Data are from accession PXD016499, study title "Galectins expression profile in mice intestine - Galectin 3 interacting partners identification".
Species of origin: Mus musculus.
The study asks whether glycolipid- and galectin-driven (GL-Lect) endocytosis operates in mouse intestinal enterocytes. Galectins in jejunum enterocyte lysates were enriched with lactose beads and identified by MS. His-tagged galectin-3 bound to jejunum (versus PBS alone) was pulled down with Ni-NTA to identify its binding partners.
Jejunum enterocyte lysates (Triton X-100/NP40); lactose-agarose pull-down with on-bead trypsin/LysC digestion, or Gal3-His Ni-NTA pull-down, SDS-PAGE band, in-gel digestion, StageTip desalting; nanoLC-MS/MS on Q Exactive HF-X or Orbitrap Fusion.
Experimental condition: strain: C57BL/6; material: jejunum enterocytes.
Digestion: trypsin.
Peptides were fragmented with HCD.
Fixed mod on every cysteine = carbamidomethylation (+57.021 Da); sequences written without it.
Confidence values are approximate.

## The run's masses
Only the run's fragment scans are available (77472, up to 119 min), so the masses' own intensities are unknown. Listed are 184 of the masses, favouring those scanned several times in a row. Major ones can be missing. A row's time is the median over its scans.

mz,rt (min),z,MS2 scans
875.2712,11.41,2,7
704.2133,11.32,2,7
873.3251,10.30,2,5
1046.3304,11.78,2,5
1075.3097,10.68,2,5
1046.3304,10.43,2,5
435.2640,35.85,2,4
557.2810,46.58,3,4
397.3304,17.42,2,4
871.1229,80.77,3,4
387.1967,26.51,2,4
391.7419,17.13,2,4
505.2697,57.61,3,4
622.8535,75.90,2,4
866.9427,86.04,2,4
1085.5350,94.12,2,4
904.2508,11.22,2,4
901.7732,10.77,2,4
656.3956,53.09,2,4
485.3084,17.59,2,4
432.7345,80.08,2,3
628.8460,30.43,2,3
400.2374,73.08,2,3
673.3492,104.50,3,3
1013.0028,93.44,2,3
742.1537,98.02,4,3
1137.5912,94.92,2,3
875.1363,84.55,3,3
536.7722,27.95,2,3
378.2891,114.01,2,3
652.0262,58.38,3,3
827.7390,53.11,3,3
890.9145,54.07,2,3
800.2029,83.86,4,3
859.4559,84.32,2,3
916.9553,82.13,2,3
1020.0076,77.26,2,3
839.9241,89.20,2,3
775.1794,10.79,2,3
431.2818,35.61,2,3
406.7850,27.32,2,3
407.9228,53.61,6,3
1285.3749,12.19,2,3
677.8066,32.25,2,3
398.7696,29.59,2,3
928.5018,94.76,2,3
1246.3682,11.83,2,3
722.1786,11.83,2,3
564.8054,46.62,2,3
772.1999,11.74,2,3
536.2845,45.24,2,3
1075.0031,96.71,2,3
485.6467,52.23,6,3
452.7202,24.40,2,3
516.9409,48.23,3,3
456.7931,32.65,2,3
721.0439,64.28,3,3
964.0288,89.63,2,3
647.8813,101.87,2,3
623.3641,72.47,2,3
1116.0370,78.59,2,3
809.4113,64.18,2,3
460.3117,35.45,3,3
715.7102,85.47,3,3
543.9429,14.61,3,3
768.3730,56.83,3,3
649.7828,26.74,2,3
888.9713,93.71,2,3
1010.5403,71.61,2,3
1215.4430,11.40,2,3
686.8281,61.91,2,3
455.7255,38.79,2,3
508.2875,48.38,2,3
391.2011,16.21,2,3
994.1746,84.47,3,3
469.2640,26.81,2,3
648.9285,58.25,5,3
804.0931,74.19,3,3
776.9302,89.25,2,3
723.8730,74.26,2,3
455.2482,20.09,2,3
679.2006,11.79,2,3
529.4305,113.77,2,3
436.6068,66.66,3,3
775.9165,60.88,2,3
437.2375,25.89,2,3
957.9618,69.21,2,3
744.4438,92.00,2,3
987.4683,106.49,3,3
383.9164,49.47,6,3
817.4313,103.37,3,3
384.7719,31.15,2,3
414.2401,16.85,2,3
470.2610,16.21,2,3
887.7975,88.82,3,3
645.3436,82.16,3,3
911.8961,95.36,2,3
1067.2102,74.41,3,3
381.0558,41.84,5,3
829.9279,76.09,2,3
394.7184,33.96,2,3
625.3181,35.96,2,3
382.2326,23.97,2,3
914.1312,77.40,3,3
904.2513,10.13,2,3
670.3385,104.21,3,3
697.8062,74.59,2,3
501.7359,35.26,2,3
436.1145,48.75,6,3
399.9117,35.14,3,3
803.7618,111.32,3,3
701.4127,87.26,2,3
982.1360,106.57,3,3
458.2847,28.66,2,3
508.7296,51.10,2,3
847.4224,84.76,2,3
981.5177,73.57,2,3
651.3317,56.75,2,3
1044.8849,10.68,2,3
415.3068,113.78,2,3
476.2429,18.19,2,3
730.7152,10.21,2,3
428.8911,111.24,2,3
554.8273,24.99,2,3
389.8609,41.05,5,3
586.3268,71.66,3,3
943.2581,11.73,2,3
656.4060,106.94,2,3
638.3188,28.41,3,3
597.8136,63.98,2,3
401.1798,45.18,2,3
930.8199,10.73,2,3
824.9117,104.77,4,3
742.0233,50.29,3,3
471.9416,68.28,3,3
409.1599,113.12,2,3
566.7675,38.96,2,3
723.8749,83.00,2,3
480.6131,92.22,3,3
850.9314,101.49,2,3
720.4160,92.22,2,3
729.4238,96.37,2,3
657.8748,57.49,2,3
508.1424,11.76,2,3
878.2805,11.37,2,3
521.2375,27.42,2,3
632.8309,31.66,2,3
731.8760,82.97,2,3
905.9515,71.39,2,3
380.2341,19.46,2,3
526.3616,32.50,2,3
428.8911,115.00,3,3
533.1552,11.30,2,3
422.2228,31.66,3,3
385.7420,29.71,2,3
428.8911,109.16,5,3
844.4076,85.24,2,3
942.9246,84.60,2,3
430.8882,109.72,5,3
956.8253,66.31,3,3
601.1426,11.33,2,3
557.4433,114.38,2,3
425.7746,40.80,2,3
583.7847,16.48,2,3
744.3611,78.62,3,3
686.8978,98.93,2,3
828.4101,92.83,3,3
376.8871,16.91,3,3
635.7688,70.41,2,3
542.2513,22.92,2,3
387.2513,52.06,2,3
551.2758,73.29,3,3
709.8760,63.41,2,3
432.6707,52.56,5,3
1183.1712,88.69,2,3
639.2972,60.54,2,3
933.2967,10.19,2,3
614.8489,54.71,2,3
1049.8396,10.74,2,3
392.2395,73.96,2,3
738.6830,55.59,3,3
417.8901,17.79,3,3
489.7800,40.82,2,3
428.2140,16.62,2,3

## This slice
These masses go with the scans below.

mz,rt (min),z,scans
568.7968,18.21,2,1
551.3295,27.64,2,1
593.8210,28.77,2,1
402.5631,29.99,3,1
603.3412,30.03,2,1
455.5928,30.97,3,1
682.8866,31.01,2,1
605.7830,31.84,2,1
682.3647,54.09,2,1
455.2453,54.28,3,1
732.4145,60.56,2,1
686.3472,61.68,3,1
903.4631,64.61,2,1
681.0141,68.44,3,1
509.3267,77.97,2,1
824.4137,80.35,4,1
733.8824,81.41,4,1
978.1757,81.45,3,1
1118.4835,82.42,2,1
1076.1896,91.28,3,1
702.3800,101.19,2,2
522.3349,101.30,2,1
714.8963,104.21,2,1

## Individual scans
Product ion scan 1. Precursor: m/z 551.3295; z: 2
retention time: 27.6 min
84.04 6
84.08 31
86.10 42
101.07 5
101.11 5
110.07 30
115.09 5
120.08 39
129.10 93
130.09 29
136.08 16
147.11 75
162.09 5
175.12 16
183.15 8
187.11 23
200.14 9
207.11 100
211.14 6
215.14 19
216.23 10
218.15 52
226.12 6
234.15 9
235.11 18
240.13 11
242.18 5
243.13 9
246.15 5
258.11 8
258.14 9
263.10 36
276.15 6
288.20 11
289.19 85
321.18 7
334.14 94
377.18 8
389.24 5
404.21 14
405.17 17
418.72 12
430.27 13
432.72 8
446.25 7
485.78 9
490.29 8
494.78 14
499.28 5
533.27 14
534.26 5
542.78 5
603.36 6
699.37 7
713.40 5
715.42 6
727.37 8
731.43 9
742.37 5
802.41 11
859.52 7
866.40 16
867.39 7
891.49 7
Candidates, best first:
1. IEKQITLEK, probability 85%
2. IEKQLTLEK, probability 15%
I/L variants: identical fragment masses.
Labelled peaks under the best match: 84.04: Imm-E-H2O; 84.08: Imm-K-NH3; 86.10: Imm-L/I; 101.07: Imm-Q; 101.11: Imm-K; 129.10: y1-H2O; 130.09: y1-NH3; 147.11: y1; 215.14: a2; 243.13: b2; 258.14: y2-H2O; 276.15: y2; 389.24: y3; 430.27: y7^2+; 485.78: y8-H2O^2+; 490.29: y4; 494.78: y8^2+; 499.28: b4; 603.36: y5; 731.43: y6; 859.52: y7

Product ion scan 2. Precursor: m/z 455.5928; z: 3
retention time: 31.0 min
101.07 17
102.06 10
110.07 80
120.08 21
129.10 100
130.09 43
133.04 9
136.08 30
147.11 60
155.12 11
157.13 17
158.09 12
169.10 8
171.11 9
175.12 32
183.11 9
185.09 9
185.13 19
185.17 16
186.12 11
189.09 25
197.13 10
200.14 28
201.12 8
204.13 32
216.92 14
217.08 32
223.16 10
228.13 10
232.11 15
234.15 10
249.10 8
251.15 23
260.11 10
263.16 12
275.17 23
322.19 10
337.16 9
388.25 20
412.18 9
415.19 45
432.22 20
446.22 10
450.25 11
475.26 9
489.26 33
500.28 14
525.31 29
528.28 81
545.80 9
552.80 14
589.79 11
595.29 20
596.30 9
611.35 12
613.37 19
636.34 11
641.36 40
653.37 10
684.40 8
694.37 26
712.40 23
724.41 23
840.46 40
Candidates, best first:
1. REELLAQHLAGK, probability 99%
Labelled peaks: 101.07: Imm-Q; 102.06: Imm-E; 110.07: Imm-H; 129.10: y1-H2O; 130.09: y1-NH3; 147.11: y1; 157.13: int LA-CO; 185.13: int LA; 186.12: y2-H2O; 204.13: y2; 223.16: int HL-CO; 251.15: int HL; 263.16: y5^2+; 275.17: y3; 322.19: int HLA; 337.16: int AQH; 388.25: y4; 415.19: b3; 450.25: int LAQH; 489.26: b8^2+; 500.28: a4; 525.31: y5; 528.28: b4; 545.80: b9^2+; 613.37: a5; 636.34: y6-NH3; 641.36: b5; 653.37: y6; 684.40: a6; 712.40: b6; 724.41: y7; 840.46: b7

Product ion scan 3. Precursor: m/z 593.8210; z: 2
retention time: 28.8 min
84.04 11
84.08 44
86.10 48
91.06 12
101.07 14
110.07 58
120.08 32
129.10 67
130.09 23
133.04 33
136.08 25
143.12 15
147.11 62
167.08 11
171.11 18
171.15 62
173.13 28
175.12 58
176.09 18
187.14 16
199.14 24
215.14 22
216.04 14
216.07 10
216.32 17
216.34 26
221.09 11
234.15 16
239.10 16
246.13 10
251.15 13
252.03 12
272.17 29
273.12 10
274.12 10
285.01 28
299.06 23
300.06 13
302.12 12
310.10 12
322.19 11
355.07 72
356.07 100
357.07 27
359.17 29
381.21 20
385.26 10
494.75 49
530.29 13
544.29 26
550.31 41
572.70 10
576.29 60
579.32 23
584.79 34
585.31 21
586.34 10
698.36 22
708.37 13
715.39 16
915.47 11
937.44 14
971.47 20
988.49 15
Candidates, best first:
1. VVCLESARPR, probability 99%
Labelled peaks: 84.04: Imm-E-H2O; 86.10: Imm-L/I; 133.04: Imm-C(cam); 171.15: a2; 175.12: y1; 199.14: b2; 272.17: y2; 359.17: b3; 494.75: y8^2+; 544.29: y9^2+; 585.31: parent-NH3^2+; 586.34: y5; 698.36: y6-NH3; 715.39: y6; 915.47: b8; 971.47: y8-NH3; 988.49: y8

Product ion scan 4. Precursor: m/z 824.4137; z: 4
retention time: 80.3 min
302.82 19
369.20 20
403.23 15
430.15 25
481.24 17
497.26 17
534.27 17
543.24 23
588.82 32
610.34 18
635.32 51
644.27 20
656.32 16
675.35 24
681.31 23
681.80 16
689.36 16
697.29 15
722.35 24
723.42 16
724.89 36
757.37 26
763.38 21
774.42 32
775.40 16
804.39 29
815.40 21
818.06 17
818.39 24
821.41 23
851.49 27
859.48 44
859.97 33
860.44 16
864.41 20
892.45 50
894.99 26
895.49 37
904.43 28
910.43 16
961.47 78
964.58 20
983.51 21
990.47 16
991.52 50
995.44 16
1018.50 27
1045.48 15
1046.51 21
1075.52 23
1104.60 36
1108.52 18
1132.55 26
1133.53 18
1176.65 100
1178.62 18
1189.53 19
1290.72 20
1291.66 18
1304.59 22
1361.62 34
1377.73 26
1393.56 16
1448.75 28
Candidates, best first:
1. KM[Oxidation]VNSVEGCADDALAGLVASNPDLQLLQGHR, probability 99%
Labelled peaks: 369.20: y3; 497.26: y4; 588.82: y10^2+; 610.34: y5; 675.35: b6; 689.36: y12^2+; 697.29: b13^2+; 723.42: y6; 724.89: y13^2+; 774.42: y14^2+; 804.39: b7; 851.49: y7; 859.48: y16^2+; 894.99: y17^2+; 895.49: y17^2+ M+1; 964.58: y8; 1108.52: b22^2+; 1176.65: y10; 1290.72: y11; 1377.73: y12; 1393.56: b13; 1448.75: y13

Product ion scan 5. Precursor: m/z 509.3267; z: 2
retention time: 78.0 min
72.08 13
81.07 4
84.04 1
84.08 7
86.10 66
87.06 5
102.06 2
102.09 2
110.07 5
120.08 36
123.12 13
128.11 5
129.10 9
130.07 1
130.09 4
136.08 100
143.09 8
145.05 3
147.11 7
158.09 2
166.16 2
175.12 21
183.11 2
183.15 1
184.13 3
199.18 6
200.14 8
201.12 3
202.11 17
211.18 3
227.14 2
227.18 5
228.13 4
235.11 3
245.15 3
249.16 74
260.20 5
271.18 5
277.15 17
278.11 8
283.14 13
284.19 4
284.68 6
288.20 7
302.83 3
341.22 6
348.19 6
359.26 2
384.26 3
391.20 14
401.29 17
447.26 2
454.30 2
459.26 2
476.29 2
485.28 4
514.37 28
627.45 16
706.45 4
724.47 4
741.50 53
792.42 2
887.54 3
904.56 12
Candidates, best first:
1. LYNLLLLR, probability 99%
Labelled peaks: 86.10: Imm-L/I; 87.06: Imm-N; 136.08: Imm-Y; 158.09: y1-NH3; 175.12: y1; 199.18: int LL-CO; 200.14: int NL-CO; 227.18: int LL; 228.13: int NL; 249.16: a2; 271.18: y2-NH3; 277.15: b2; 278.11: int YN; 288.20: y2; 341.22: int NLL; 384.26: y3-NH3; 391.20: b3; 401.29: y3; 454.30: int NLLL; 514.37: y4; 627.45: y5; 724.47: y6-NH3; 741.50: y6; 887.54: y7-NH3; 904.56: y7

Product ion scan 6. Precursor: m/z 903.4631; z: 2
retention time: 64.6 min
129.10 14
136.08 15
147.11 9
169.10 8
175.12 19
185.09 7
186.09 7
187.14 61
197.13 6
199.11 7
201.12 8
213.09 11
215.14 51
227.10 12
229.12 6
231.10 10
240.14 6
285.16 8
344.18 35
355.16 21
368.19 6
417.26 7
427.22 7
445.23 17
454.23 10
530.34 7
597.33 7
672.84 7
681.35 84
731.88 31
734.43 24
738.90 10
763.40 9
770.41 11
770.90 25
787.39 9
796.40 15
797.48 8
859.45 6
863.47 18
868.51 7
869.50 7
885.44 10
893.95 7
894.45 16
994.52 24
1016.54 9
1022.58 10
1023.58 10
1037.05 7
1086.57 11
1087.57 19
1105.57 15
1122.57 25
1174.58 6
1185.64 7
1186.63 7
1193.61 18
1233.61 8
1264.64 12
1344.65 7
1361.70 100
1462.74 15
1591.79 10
Candidates, best first:
1. TLETPAAQMEGFLNRK, probability 99%
Labelled peaks: 129.10: y1-H2O; 147.11: y1; 169.10: int PA; 187.14: a2; 197.13: b2-H2O; 199.11: int TP; 213.09: int ET-H2O; 215.14: b2; 231.10: int ET; 240.14: int PAA; 344.18: b3; 368.19: int PAAQ; 417.26: y3; 427.22: b4-H2O; 445.23: b4; 530.34: y4; 672.84: y12-NH3^2+; 681.35: y12^2+; 731.88: y13^2+; 734.43: y6; 787.39: y14-H2O^2+; 796.40: y14^2+; 863.47: y7; 994.52: y8; 1122.57: y9; 1193.61: y10; 1264.64: y11; 1361.70: y12; 1462.74: y13; 1591.79: y14

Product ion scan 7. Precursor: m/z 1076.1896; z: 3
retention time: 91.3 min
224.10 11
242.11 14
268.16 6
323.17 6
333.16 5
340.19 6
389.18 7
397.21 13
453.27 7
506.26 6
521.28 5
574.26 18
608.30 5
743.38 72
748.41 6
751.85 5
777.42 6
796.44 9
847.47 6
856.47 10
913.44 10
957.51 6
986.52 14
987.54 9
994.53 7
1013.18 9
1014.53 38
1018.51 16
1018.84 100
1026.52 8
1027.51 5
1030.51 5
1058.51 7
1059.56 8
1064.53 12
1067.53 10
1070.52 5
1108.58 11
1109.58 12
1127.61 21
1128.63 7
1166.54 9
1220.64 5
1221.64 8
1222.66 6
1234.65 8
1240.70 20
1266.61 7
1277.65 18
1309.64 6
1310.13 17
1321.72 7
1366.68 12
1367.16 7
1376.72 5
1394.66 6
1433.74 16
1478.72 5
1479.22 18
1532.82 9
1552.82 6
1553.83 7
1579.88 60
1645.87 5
Candidates, best first:
1. GDPPQLSNSEEREFSPSFIN[Deamidated]FVNLCLTK, probability 90%
Labelled peaks: 242.11: a3; 521.28: y4; 608.30: b6; 748.41: y6; 777.42: y13^2+; 847.47: y7; 994.53: y8; 1018.84: y26^3+; 1070.52: parent-NH3^3+; 1109.58: y9; 1222.66: y10; 1266.61: y21^2+; 1310.13: y22^2+; 1366.68: y23^2+; 1479.22: y25^2+; 1553.83: y13

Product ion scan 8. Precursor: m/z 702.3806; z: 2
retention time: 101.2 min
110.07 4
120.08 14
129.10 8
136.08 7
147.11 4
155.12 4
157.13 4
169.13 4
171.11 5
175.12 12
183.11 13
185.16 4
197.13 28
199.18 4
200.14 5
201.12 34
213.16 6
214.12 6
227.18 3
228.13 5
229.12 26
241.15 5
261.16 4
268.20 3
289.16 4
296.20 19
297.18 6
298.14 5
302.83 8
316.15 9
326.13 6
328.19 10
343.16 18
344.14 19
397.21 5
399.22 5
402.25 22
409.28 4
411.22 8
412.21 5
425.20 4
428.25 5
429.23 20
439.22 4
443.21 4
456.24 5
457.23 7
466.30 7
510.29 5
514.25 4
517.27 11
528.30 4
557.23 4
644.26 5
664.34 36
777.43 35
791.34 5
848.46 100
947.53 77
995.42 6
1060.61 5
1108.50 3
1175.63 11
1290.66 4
Candidates, best first:
1. LDN[Deamidated]LVAIFDINR, probability 99%
Labelled peaks: 120.08: Imm-F; 171.11: int VA; 175.12: y1; 185.16: int LV-CO; 200.14: int IN-CO; 201.12: a2; 213.16: int LV; 228.13: int IN; 229.12: b2; 261.16: int IF; 289.16: y2; 316.15: a3; 326.13: b3-H2O; 328.19: int N[Deamidated]LV; 343.16: int DIN; 344.14: b3; 399.22: int N[Deamidated]LVA; 402.25: y3; 429.23: a4; 439.22: b4-H2O; 443.21: int DN[Deamidated]LV; 457.23: b4; 517.27: y4; 664.34: y5; 777.43: y6; 848.46: y7; 947.53: y8; 1060.61: y9; 1175.63: y10; 1290.66: y11

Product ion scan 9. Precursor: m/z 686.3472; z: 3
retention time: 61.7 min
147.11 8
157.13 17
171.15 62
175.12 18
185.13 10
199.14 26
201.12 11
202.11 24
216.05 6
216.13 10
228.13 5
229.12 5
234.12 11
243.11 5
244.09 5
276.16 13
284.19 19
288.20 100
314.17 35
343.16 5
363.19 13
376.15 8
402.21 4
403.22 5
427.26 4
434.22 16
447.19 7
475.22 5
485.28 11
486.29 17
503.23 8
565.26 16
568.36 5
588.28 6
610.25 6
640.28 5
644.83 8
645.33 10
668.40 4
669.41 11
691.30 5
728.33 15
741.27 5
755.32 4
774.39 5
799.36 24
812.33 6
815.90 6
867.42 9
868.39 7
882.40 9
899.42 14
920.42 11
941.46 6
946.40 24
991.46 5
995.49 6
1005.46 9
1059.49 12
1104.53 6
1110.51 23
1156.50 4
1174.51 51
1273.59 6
Candidates, best first:
1. ALNQDQVIAVHIDNGFM[Oxidation]R, probability 90%
Labelled peaks: 157.13: a2; 175.12: y1; 185.13: b2; 503.23: y8^2+; 588.28: y10^2+; 640.28: y5; 644.83: y11^2+; 755.32: y6; 815.90: y14^2+; 868.39: y7; 941.46: y8-CH4SO; 1005.46: y8; 1104.53: y9
Probably co-isolated: VVDLM[Oxidation]AYMASKE/2 at m/z 686.83, with 199.14: b2; 276.16: y2; 314.17: b3; 363.19: y3; 427.26: b4; 434.22: y4; 565.26: y5; 645.33: b6; 728.33: y6; 799.36: y7; 946.40: y8; 1059.49: y9; 1174.51: y10

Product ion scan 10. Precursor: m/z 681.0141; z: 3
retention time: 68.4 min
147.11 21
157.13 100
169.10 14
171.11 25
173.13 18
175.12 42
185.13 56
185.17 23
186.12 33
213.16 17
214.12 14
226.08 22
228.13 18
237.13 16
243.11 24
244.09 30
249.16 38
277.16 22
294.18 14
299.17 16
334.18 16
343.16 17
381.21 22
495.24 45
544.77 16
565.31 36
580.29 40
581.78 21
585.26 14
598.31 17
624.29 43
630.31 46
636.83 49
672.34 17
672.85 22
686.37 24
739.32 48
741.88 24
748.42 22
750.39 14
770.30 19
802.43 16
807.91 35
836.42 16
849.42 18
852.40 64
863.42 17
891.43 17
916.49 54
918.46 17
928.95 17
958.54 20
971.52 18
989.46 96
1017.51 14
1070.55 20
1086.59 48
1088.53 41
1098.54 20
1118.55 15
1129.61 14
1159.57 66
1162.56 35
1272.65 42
Relative to scan 9, the neutral mass is about 16.00 Da lighter. Shared peaks include that scan's b2 and y1. Moved by the same mass, divided by the ion's charge: scan 9's y5 to 624.29, y6 to 739.32, y7 to 852.40, y8 to 989.46, y8^2+ to 495.24.
Candidates, best first:
1. ALNQDQVIAVHIDNGFMR, probability 99%
Labelled peaks: 157.13: a2; 171.11: int AV; 175.12: y1; 185.13: b2; 185.17: int VI-CO; 213.16: int VI; 228.13: int LN; 237.13: int VH; 243.11: int NQ; 244.09: int QD; 299.17: b3; 343.16: int DQV; 495.24: y8^2+; 544.77: y9^2+; 580.29: y10^2+; 624.29: y5; 636.83: y11^2+; 686.37: y12^2+; 739.32: y6; 741.88: y13-NH3^2+; 750.39: y13^2+; 807.91: y14^2+; 852.40: y7; 863.42: y15-NH3^2+; 928.95: y16^2+; 989.46: y8; 1088.53: y9; 1159.57: y10; 1272.65: y11

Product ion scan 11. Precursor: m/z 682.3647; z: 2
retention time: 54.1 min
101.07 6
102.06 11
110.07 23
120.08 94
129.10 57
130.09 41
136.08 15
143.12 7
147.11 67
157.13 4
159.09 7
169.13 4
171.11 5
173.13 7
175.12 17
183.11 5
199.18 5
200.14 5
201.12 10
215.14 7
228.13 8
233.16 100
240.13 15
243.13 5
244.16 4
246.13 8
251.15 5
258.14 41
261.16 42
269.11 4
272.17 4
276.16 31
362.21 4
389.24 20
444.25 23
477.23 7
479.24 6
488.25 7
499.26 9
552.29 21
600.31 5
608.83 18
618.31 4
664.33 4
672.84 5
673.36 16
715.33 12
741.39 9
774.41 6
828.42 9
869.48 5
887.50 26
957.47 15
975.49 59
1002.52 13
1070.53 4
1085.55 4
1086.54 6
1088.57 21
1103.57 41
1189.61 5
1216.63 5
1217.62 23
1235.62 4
Candidates, best first:
1. FLTDLRNDIEK, probability 99%
Labelled peaks: 102.06: Imm-E; 120.08: Imm-F; 129.10: y1-H2O; 130.09: y1-NH3; 147.11: y1; 215.14: int LT; 233.16: a2; 243.13: int IE; 258.14: y2-H2O; 261.16: b2; 276.16: y2; 362.21: b3; 389.24: y3; 444.25: y7^2+; 477.23: b4; 479.24: b8-H2O^2+; 488.25: b8^2+; 499.26: int DLRN; 552.29: y9^2+; 608.83: y10^2+; 618.31: y5; 673.36: parent-H2O^2+; 774.41: y6; 869.48: y7-H2O; 887.50: y7; 957.47: b8-H2O; 975.49: b8; 1002.52: y8; 1086.54: y9-NH3; 1088.57: b9; 1103.57: y9; 1217.62: b10

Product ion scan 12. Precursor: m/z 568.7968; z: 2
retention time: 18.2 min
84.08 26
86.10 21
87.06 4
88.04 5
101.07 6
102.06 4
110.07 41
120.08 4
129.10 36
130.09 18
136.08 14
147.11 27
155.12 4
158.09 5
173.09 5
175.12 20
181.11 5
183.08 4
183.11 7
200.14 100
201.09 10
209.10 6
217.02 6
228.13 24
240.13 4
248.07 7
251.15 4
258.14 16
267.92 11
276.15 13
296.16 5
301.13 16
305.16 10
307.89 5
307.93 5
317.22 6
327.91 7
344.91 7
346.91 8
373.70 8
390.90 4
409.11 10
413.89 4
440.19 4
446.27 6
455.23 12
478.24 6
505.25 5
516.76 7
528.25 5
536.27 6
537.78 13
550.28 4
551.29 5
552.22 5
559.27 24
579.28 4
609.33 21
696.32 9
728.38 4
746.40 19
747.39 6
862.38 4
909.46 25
Candidates, best first:
1. NIYHYGNKK, probability 99%
Labelled peaks: 84.08: Imm-K-NH3; 86.10: Imm-L/I; 87.06: a1; 110.07: Imm-H; 129.10: y1-H2O; 130.09: y1-NH3; 136.08: Imm-Y; 147.11: y1; 200.14: a2; 228.13: b2; 301.13: int YH; 373.70: y6^2+; 446.27: y4; 455.23: y7^2+; 528.25: b4; 609.33: y5; 746.40: y6; 862.38: b7; 909.46: y7

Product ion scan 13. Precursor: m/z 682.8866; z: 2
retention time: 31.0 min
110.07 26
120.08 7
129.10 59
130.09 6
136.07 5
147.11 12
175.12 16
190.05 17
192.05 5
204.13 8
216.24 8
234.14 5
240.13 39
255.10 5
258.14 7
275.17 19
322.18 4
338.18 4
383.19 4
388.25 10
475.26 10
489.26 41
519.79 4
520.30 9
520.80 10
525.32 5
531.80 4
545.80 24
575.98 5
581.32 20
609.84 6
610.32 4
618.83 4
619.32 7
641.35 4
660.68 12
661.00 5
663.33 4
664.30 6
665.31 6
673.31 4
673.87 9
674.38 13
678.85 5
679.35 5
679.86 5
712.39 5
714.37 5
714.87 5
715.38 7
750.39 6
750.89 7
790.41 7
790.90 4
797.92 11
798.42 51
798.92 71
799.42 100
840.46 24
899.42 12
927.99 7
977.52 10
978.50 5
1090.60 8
The same neutral mass as scan 2, at another charge and at about the same time. Recurring here: that scan's b7, b8^2+, b9^2+, y1, y2, y3, y4 and y5.
Candidates, best first:
1. REELLAQHLAGK, probability 99%
Labelled peaks: 110.07: Imm-H; 129.10: y1-H2O; 130.09: y1-NH3; 147.11: y1; 204.13: y2; 258.14: y3-NH3; 275.17: y3; 322.18: int HLA; 388.25: y4; 489.26: b8^2+; 525.32: y5; 531.80: y10-NH3^2+; 545.80: b9^2+; 581.32: b10^2+; 609.84: b11^2+; 840.46: b7; 977.52: b8; 1090.60: b9

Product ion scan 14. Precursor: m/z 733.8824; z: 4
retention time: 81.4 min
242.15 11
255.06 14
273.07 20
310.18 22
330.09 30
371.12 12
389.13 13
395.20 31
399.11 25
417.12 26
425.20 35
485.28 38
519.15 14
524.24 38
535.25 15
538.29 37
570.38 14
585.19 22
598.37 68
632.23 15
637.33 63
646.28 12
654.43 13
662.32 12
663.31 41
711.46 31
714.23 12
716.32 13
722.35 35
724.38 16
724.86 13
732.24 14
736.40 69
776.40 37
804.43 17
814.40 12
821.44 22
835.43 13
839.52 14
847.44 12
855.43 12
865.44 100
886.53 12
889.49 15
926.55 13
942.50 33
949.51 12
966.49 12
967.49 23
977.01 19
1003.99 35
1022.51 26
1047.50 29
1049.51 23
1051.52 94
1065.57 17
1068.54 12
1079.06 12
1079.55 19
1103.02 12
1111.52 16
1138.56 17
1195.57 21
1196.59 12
Candidates, best first:
1. RVTQILQSPAFREDLECLIQEQMK, probability 90%
Labelled peaks: 485.28: b4; 535.25: y4; 570.38: a5; 598.37: b5; 646.28: y5-NH3; 663.31: y5; 711.46: b6; 776.40: y6; 821.44: b14^2+; 839.52: b7; 889.49: y7; 926.55: b8; 942.50: b16^2+; 1003.99: y16^2+; 1022.51: b17^2+; 1047.50: y17^2+; 1049.51: y8; 1079.06: b18^2+; 1079.55: b18^2+ M+1; 1103.02: y18-NH3^2+; 1111.52: y18^2+

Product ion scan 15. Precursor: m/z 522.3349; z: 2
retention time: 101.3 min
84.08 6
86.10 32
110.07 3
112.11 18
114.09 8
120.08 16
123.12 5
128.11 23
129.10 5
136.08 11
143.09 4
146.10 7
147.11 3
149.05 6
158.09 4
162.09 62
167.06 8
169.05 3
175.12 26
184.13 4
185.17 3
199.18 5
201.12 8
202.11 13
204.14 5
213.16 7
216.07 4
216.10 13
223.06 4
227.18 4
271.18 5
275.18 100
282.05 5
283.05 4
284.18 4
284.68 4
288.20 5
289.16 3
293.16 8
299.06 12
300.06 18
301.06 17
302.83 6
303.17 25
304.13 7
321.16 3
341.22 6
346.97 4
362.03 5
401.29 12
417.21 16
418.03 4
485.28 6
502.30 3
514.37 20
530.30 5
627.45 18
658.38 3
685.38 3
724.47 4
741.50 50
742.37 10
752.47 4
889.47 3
Relative to scan 5, this peptide measures about 26.02 Da heavier. Shared peaks include that scan's y1, y2, y3, y4, y5 and y6. Shifted by that mass: scan 5's b2 to 303.17, b3 to 417.21.
Candidates, best first:
1. [Delta:H(2)C(2)]-LYNLLLLR, probability 85%
2. something unlisted, probability 15%
Labelled peaks: 86.10: Imm-L/I; 112.11: a1; 136.08: Imm-Y; 158.09: y1-NH3; 175.12: y1; 199.18: int LL-CO; 227.18: int LL; 271.18: y2-NH3; 275.18: a2; 288.20: y2; 303.17: b2; 341.22: int NLL; 401.29: y3; 417.21: b3; 502.30: a4; 514.37: y4; 530.30: b4; 627.45: y5; 724.47: y6-NH3; 741.50: y6

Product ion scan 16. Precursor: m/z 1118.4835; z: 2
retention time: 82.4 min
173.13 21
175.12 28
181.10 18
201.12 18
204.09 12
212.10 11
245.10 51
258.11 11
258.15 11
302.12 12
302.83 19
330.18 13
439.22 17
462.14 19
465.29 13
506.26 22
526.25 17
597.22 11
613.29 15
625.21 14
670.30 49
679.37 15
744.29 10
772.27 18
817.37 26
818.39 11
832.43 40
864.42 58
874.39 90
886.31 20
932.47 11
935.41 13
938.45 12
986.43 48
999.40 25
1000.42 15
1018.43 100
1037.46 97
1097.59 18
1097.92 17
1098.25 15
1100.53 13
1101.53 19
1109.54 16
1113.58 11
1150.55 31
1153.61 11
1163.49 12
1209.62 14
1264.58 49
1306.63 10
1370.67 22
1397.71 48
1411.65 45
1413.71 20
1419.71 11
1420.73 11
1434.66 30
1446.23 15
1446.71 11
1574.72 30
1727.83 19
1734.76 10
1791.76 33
Candidates, best first:
1. SLPM[Oxidation]GCYFNIYGFGSSYEK, probability 90%
Labelled peaks: 173.13: a2; 201.12: b2; 245.10: int PM[Oxidation]; 258.15: y2-H2O; 302.12: int PM[Oxidation]G; 439.22: y3; 526.25: y4; 613.29: y5; 625.21: int PM[Oxidation]GCY; 670.30: y6; 817.37: y7; 874.39: y8; 986.43: y17-CH4SO^2+; 1018.43: y17^2+; 1037.46: y9; 1150.55: y10; 1264.58: y11; 1411.65: y12; 1574.72: y13; 1734.76: y14; 1791.76: y15

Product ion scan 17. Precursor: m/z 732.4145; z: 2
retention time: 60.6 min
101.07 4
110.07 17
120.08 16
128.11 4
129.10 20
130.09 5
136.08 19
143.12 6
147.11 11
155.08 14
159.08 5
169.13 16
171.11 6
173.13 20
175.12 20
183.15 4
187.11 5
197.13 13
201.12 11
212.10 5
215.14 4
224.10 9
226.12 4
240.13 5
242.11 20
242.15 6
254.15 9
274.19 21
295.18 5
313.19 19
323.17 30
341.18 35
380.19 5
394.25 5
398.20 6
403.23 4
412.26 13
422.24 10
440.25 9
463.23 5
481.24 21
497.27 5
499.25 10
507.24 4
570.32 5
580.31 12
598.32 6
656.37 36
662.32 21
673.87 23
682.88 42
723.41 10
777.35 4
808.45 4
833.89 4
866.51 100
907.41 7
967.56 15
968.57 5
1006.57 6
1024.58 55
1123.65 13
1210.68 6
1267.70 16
Candidates, best first:
1. VPGSVGTPLPGVEVR, probability 99%
Labelled peaks: 155.08: int PG; 159.08: int GT; 169.13: a2; 175.12: y1; 187.11: int SV; 197.13: b2; 224.10: int PGS-H2O; 242.11: int PGS; 254.15: b3; 274.19: y2; 313.19: a4; 323.17: b4-H2O; 341.18: b4; 398.20: int PGSVG; 403.23: y3; 412.26: a5; 422.24: b5-H2O; 440.25: b5; 497.27: b6; 499.25: int PGSVGT; 570.32: a7; 580.31: b7-H2O; 598.32: b7; 656.37: y6; 673.87: y14-H2O^2+; 682.88: y14^2+; 723.41: parent-H2O^2+; 808.45: b9; 866.51: y8; 967.56: y9; 1006.57: y10-H2O; 1024.58: y10; 1123.65: y11; 1210.68: y12; 1267.70: y13

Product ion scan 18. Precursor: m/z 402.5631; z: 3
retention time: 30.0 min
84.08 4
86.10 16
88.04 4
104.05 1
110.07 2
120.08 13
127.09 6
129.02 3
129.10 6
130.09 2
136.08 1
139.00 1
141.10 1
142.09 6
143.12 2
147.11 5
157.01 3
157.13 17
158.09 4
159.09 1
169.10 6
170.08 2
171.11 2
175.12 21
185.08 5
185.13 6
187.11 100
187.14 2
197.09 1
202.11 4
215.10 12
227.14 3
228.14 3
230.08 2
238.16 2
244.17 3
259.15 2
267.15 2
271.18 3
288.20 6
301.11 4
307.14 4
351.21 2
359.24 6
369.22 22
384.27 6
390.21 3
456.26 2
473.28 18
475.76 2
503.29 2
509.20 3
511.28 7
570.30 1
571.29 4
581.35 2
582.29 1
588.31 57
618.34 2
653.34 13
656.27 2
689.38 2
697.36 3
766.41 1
Candidates, best first:
1. ALAVNPRDPPR, probability 90%
Labelled peaks: 86.10: Imm-L/I; 88.04: Imm-D; 157.13: a2; 158.09: y1-NH3; 175.12: y1; 185.13: b2; 351.21: y3-H2O; 369.22: y3; 475.76: y8^2+; 511.28: y9^2+

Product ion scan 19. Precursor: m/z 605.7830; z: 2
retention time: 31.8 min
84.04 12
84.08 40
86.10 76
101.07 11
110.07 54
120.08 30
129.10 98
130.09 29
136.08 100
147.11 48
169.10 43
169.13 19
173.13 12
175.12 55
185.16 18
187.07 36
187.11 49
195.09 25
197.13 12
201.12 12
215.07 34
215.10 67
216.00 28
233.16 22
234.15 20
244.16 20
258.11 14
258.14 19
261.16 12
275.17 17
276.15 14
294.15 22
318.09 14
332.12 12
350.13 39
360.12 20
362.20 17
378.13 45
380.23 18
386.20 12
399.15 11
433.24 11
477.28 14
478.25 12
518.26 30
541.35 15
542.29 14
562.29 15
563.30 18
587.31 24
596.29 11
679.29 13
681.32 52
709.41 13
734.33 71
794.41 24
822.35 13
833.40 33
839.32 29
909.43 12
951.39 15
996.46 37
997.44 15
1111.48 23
Candidates, best first:
1. VDSDLYNEQK, probability 99%
Labelled peaks: 84.04: Imm-E-H2O; 84.08: Imm-K-NH3; 86.10: Imm-L/I; 101.07: Imm-Q; 129.10: y1-H2O; 130.09: y1-NH3; 136.08: Imm-Y; 147.11: y1; 187.11: a2; 215.10: b2; 258.14: y2-NH3; 275.17: y2; 318.09: int DSD; 386.20: y3-H2O; 399.15: b4-H2O; 518.26: y4; 681.32: y5; 794.41: y6; 909.43: y7; 996.46: y8; 1111.48: y9

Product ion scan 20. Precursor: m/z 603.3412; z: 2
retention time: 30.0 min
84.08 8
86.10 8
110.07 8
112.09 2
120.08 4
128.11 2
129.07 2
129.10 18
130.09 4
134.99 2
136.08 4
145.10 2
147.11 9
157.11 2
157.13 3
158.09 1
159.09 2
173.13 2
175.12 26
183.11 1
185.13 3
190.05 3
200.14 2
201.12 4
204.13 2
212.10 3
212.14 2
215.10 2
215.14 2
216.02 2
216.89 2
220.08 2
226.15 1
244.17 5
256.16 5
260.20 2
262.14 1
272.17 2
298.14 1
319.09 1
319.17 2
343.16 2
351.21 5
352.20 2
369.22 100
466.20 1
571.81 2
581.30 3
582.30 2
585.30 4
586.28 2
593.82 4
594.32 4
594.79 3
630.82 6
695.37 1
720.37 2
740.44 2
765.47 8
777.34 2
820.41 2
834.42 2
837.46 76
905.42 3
Same neutral mass as scan 18, in a different charge state and at about the same time. Shared peaks include scan 18's b2, y1 and y3.
Candidates, best first:
1. ALAVNPRDPPR, probability 95%
Labelled peaks: 86.10: Imm-L/I; 112.09: Imm-R-NH3; 157.11: y1-H2O; 157.13: a2; 158.09: y1-NH3; 175.12: y1; 185.13: b2; 212.10: int NP; 256.16: b3; 272.17: y2; 351.21: y3-H2O; 352.20: y3-NH3; 369.22: y3; 720.37: y6-NH3; 834.42: y7-NH3; 837.46: b8

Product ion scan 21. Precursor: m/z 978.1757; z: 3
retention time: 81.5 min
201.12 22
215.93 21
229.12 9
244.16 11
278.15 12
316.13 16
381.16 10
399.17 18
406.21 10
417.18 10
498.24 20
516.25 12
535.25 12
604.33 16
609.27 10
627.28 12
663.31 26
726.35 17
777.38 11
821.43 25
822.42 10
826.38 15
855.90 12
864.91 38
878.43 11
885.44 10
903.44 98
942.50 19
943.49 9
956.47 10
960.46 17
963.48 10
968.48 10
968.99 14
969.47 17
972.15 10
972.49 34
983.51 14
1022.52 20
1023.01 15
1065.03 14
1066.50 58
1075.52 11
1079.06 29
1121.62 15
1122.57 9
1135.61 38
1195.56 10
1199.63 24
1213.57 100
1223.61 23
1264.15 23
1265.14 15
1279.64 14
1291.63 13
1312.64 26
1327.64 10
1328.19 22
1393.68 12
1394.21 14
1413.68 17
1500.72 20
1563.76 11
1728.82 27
Same neutral mass as scan 14, in a different charge state and at about the same time. The peaks in common include that scan's b14^2+, b16^2+, b17^2+, b18^2+, y4 and y5.
Candidates, best first:
1. RVTQILQSPAFREDLECLIQEQMK, probability 90%
Labelled peaks: 278.15: y2; 406.21: y3; 516.25: y8-H2O^2+; 535.25: y4; 663.31: y5; 821.43: b14^2+; 942.50: b16^2+; 972.15: parent-H2O^3+; 972.49: parent-NH3^3+; 1022.52: b17^2+; 1079.06: b18^2+; 1135.61: b19^2+; 1199.63: b20^2+; 1264.15: b21^2+; 1279.64: y21-H2O^2+; 1291.63: y10; 1328.19: b22^2+; 1393.68: b23^2+

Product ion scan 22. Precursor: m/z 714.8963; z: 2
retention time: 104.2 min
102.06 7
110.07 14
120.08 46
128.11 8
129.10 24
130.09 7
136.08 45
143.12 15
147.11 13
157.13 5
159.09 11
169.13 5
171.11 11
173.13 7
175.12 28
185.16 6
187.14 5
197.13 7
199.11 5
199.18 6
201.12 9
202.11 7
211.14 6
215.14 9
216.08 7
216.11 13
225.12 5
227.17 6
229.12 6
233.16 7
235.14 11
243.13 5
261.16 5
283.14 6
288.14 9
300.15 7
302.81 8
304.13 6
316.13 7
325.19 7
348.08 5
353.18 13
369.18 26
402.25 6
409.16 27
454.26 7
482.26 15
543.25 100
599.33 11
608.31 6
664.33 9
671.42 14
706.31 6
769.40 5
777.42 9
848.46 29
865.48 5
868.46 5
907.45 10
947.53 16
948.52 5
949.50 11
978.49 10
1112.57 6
Against scan 8, the neutral mass is about 25.03 Da heavier. The peaks in common include scan 8's y1, y3, y5, y6, y7 and y8. Moved by the same mass: that scan's b3 to 369.18, b4 to 482.26.
Candidates, best first:
1. [Delta:H(2)C(2)]-LDNLVAIFDINR, probability 75%
2. something unlisted, probability 25%
Labelled peaks: 120.08: Imm-F; 175.12: y1; 369.18: b3; 402.25: y3; 454.26: a4; 482.26: b4; 664.33: y5; 777.42: y6; 848.46: y7; 947.53: y8

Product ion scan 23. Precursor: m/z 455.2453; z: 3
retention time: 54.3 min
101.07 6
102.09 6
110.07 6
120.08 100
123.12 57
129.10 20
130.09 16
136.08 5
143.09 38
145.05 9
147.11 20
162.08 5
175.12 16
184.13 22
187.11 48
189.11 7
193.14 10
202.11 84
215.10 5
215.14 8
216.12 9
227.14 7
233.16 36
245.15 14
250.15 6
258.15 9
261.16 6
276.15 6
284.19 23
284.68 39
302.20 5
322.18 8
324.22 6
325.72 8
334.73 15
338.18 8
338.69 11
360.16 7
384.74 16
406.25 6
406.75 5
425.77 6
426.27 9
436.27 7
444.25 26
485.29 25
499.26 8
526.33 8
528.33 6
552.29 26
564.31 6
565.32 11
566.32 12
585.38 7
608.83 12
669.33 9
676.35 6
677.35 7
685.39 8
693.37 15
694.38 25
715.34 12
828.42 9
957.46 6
Same neutral mass as scan 11, in a different charge state and at about the same time. The peaks in common include scan 11's b2, y1, y2, y7^2+, y9^2+ and y10^2+.
Candidates, best first:
1. FLTDLRNDIEK, probability 99%
Labelled peaks: 120.08: Imm-F; 129.10: y1-H2O; 130.09: y1-NH3; 147.11: y1; 233.16: a2; 258.15: y2-H2O; 261.16: b2; 276.15: y2; 444.25: y7^2+; 499.26: int DLRN; 552.29: y9^2+; 608.83: y10^2+

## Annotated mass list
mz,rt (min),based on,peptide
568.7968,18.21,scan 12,NIYHYGNKK
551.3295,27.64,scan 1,IEKQITLEK
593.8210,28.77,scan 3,VVCLESARPR
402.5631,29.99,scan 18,ALAVNPRDPPR
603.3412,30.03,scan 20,ALAVNPRDPPR
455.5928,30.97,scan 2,REELLAQHLAGK
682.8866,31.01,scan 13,REELLAQHLAGK
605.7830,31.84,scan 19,VDSDLYNEQK
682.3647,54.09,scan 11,FLTDLRNDIEK
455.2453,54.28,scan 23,FLTDLRNDIEK
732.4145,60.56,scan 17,VPGSVGTPLPGVEVR
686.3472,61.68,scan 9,ALNQDQVIAVHIDNGFM[Oxidation]R
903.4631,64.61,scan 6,TLETPAAQMEGFLNRK
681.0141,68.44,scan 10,ALNQDQVIAVHIDNGFMR
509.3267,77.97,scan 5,LYNLLLLR
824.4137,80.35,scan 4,KM[Oxidation]VNSVEGCADDALAGLVASNPDLQLLQGHR
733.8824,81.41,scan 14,RVTQILQSPAFREDLECLIQEQMK
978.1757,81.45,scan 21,RVTQILQSPAFREDLECLIQEQMK
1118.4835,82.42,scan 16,SLPM[Oxidation]GCYFNIYGFGSSYEK
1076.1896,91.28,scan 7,GDPPQLSNSEEREFSPSFIN[Deamidated]FVNLCLTK
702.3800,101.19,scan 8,LDN[Deamidated]LVAIFDINR
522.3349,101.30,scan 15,[Delta:H(2)C(2)]-LYNLLLLR
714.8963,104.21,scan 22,[Delta:H(2)C(2)]-LDNLVAIFDINR (uncertain)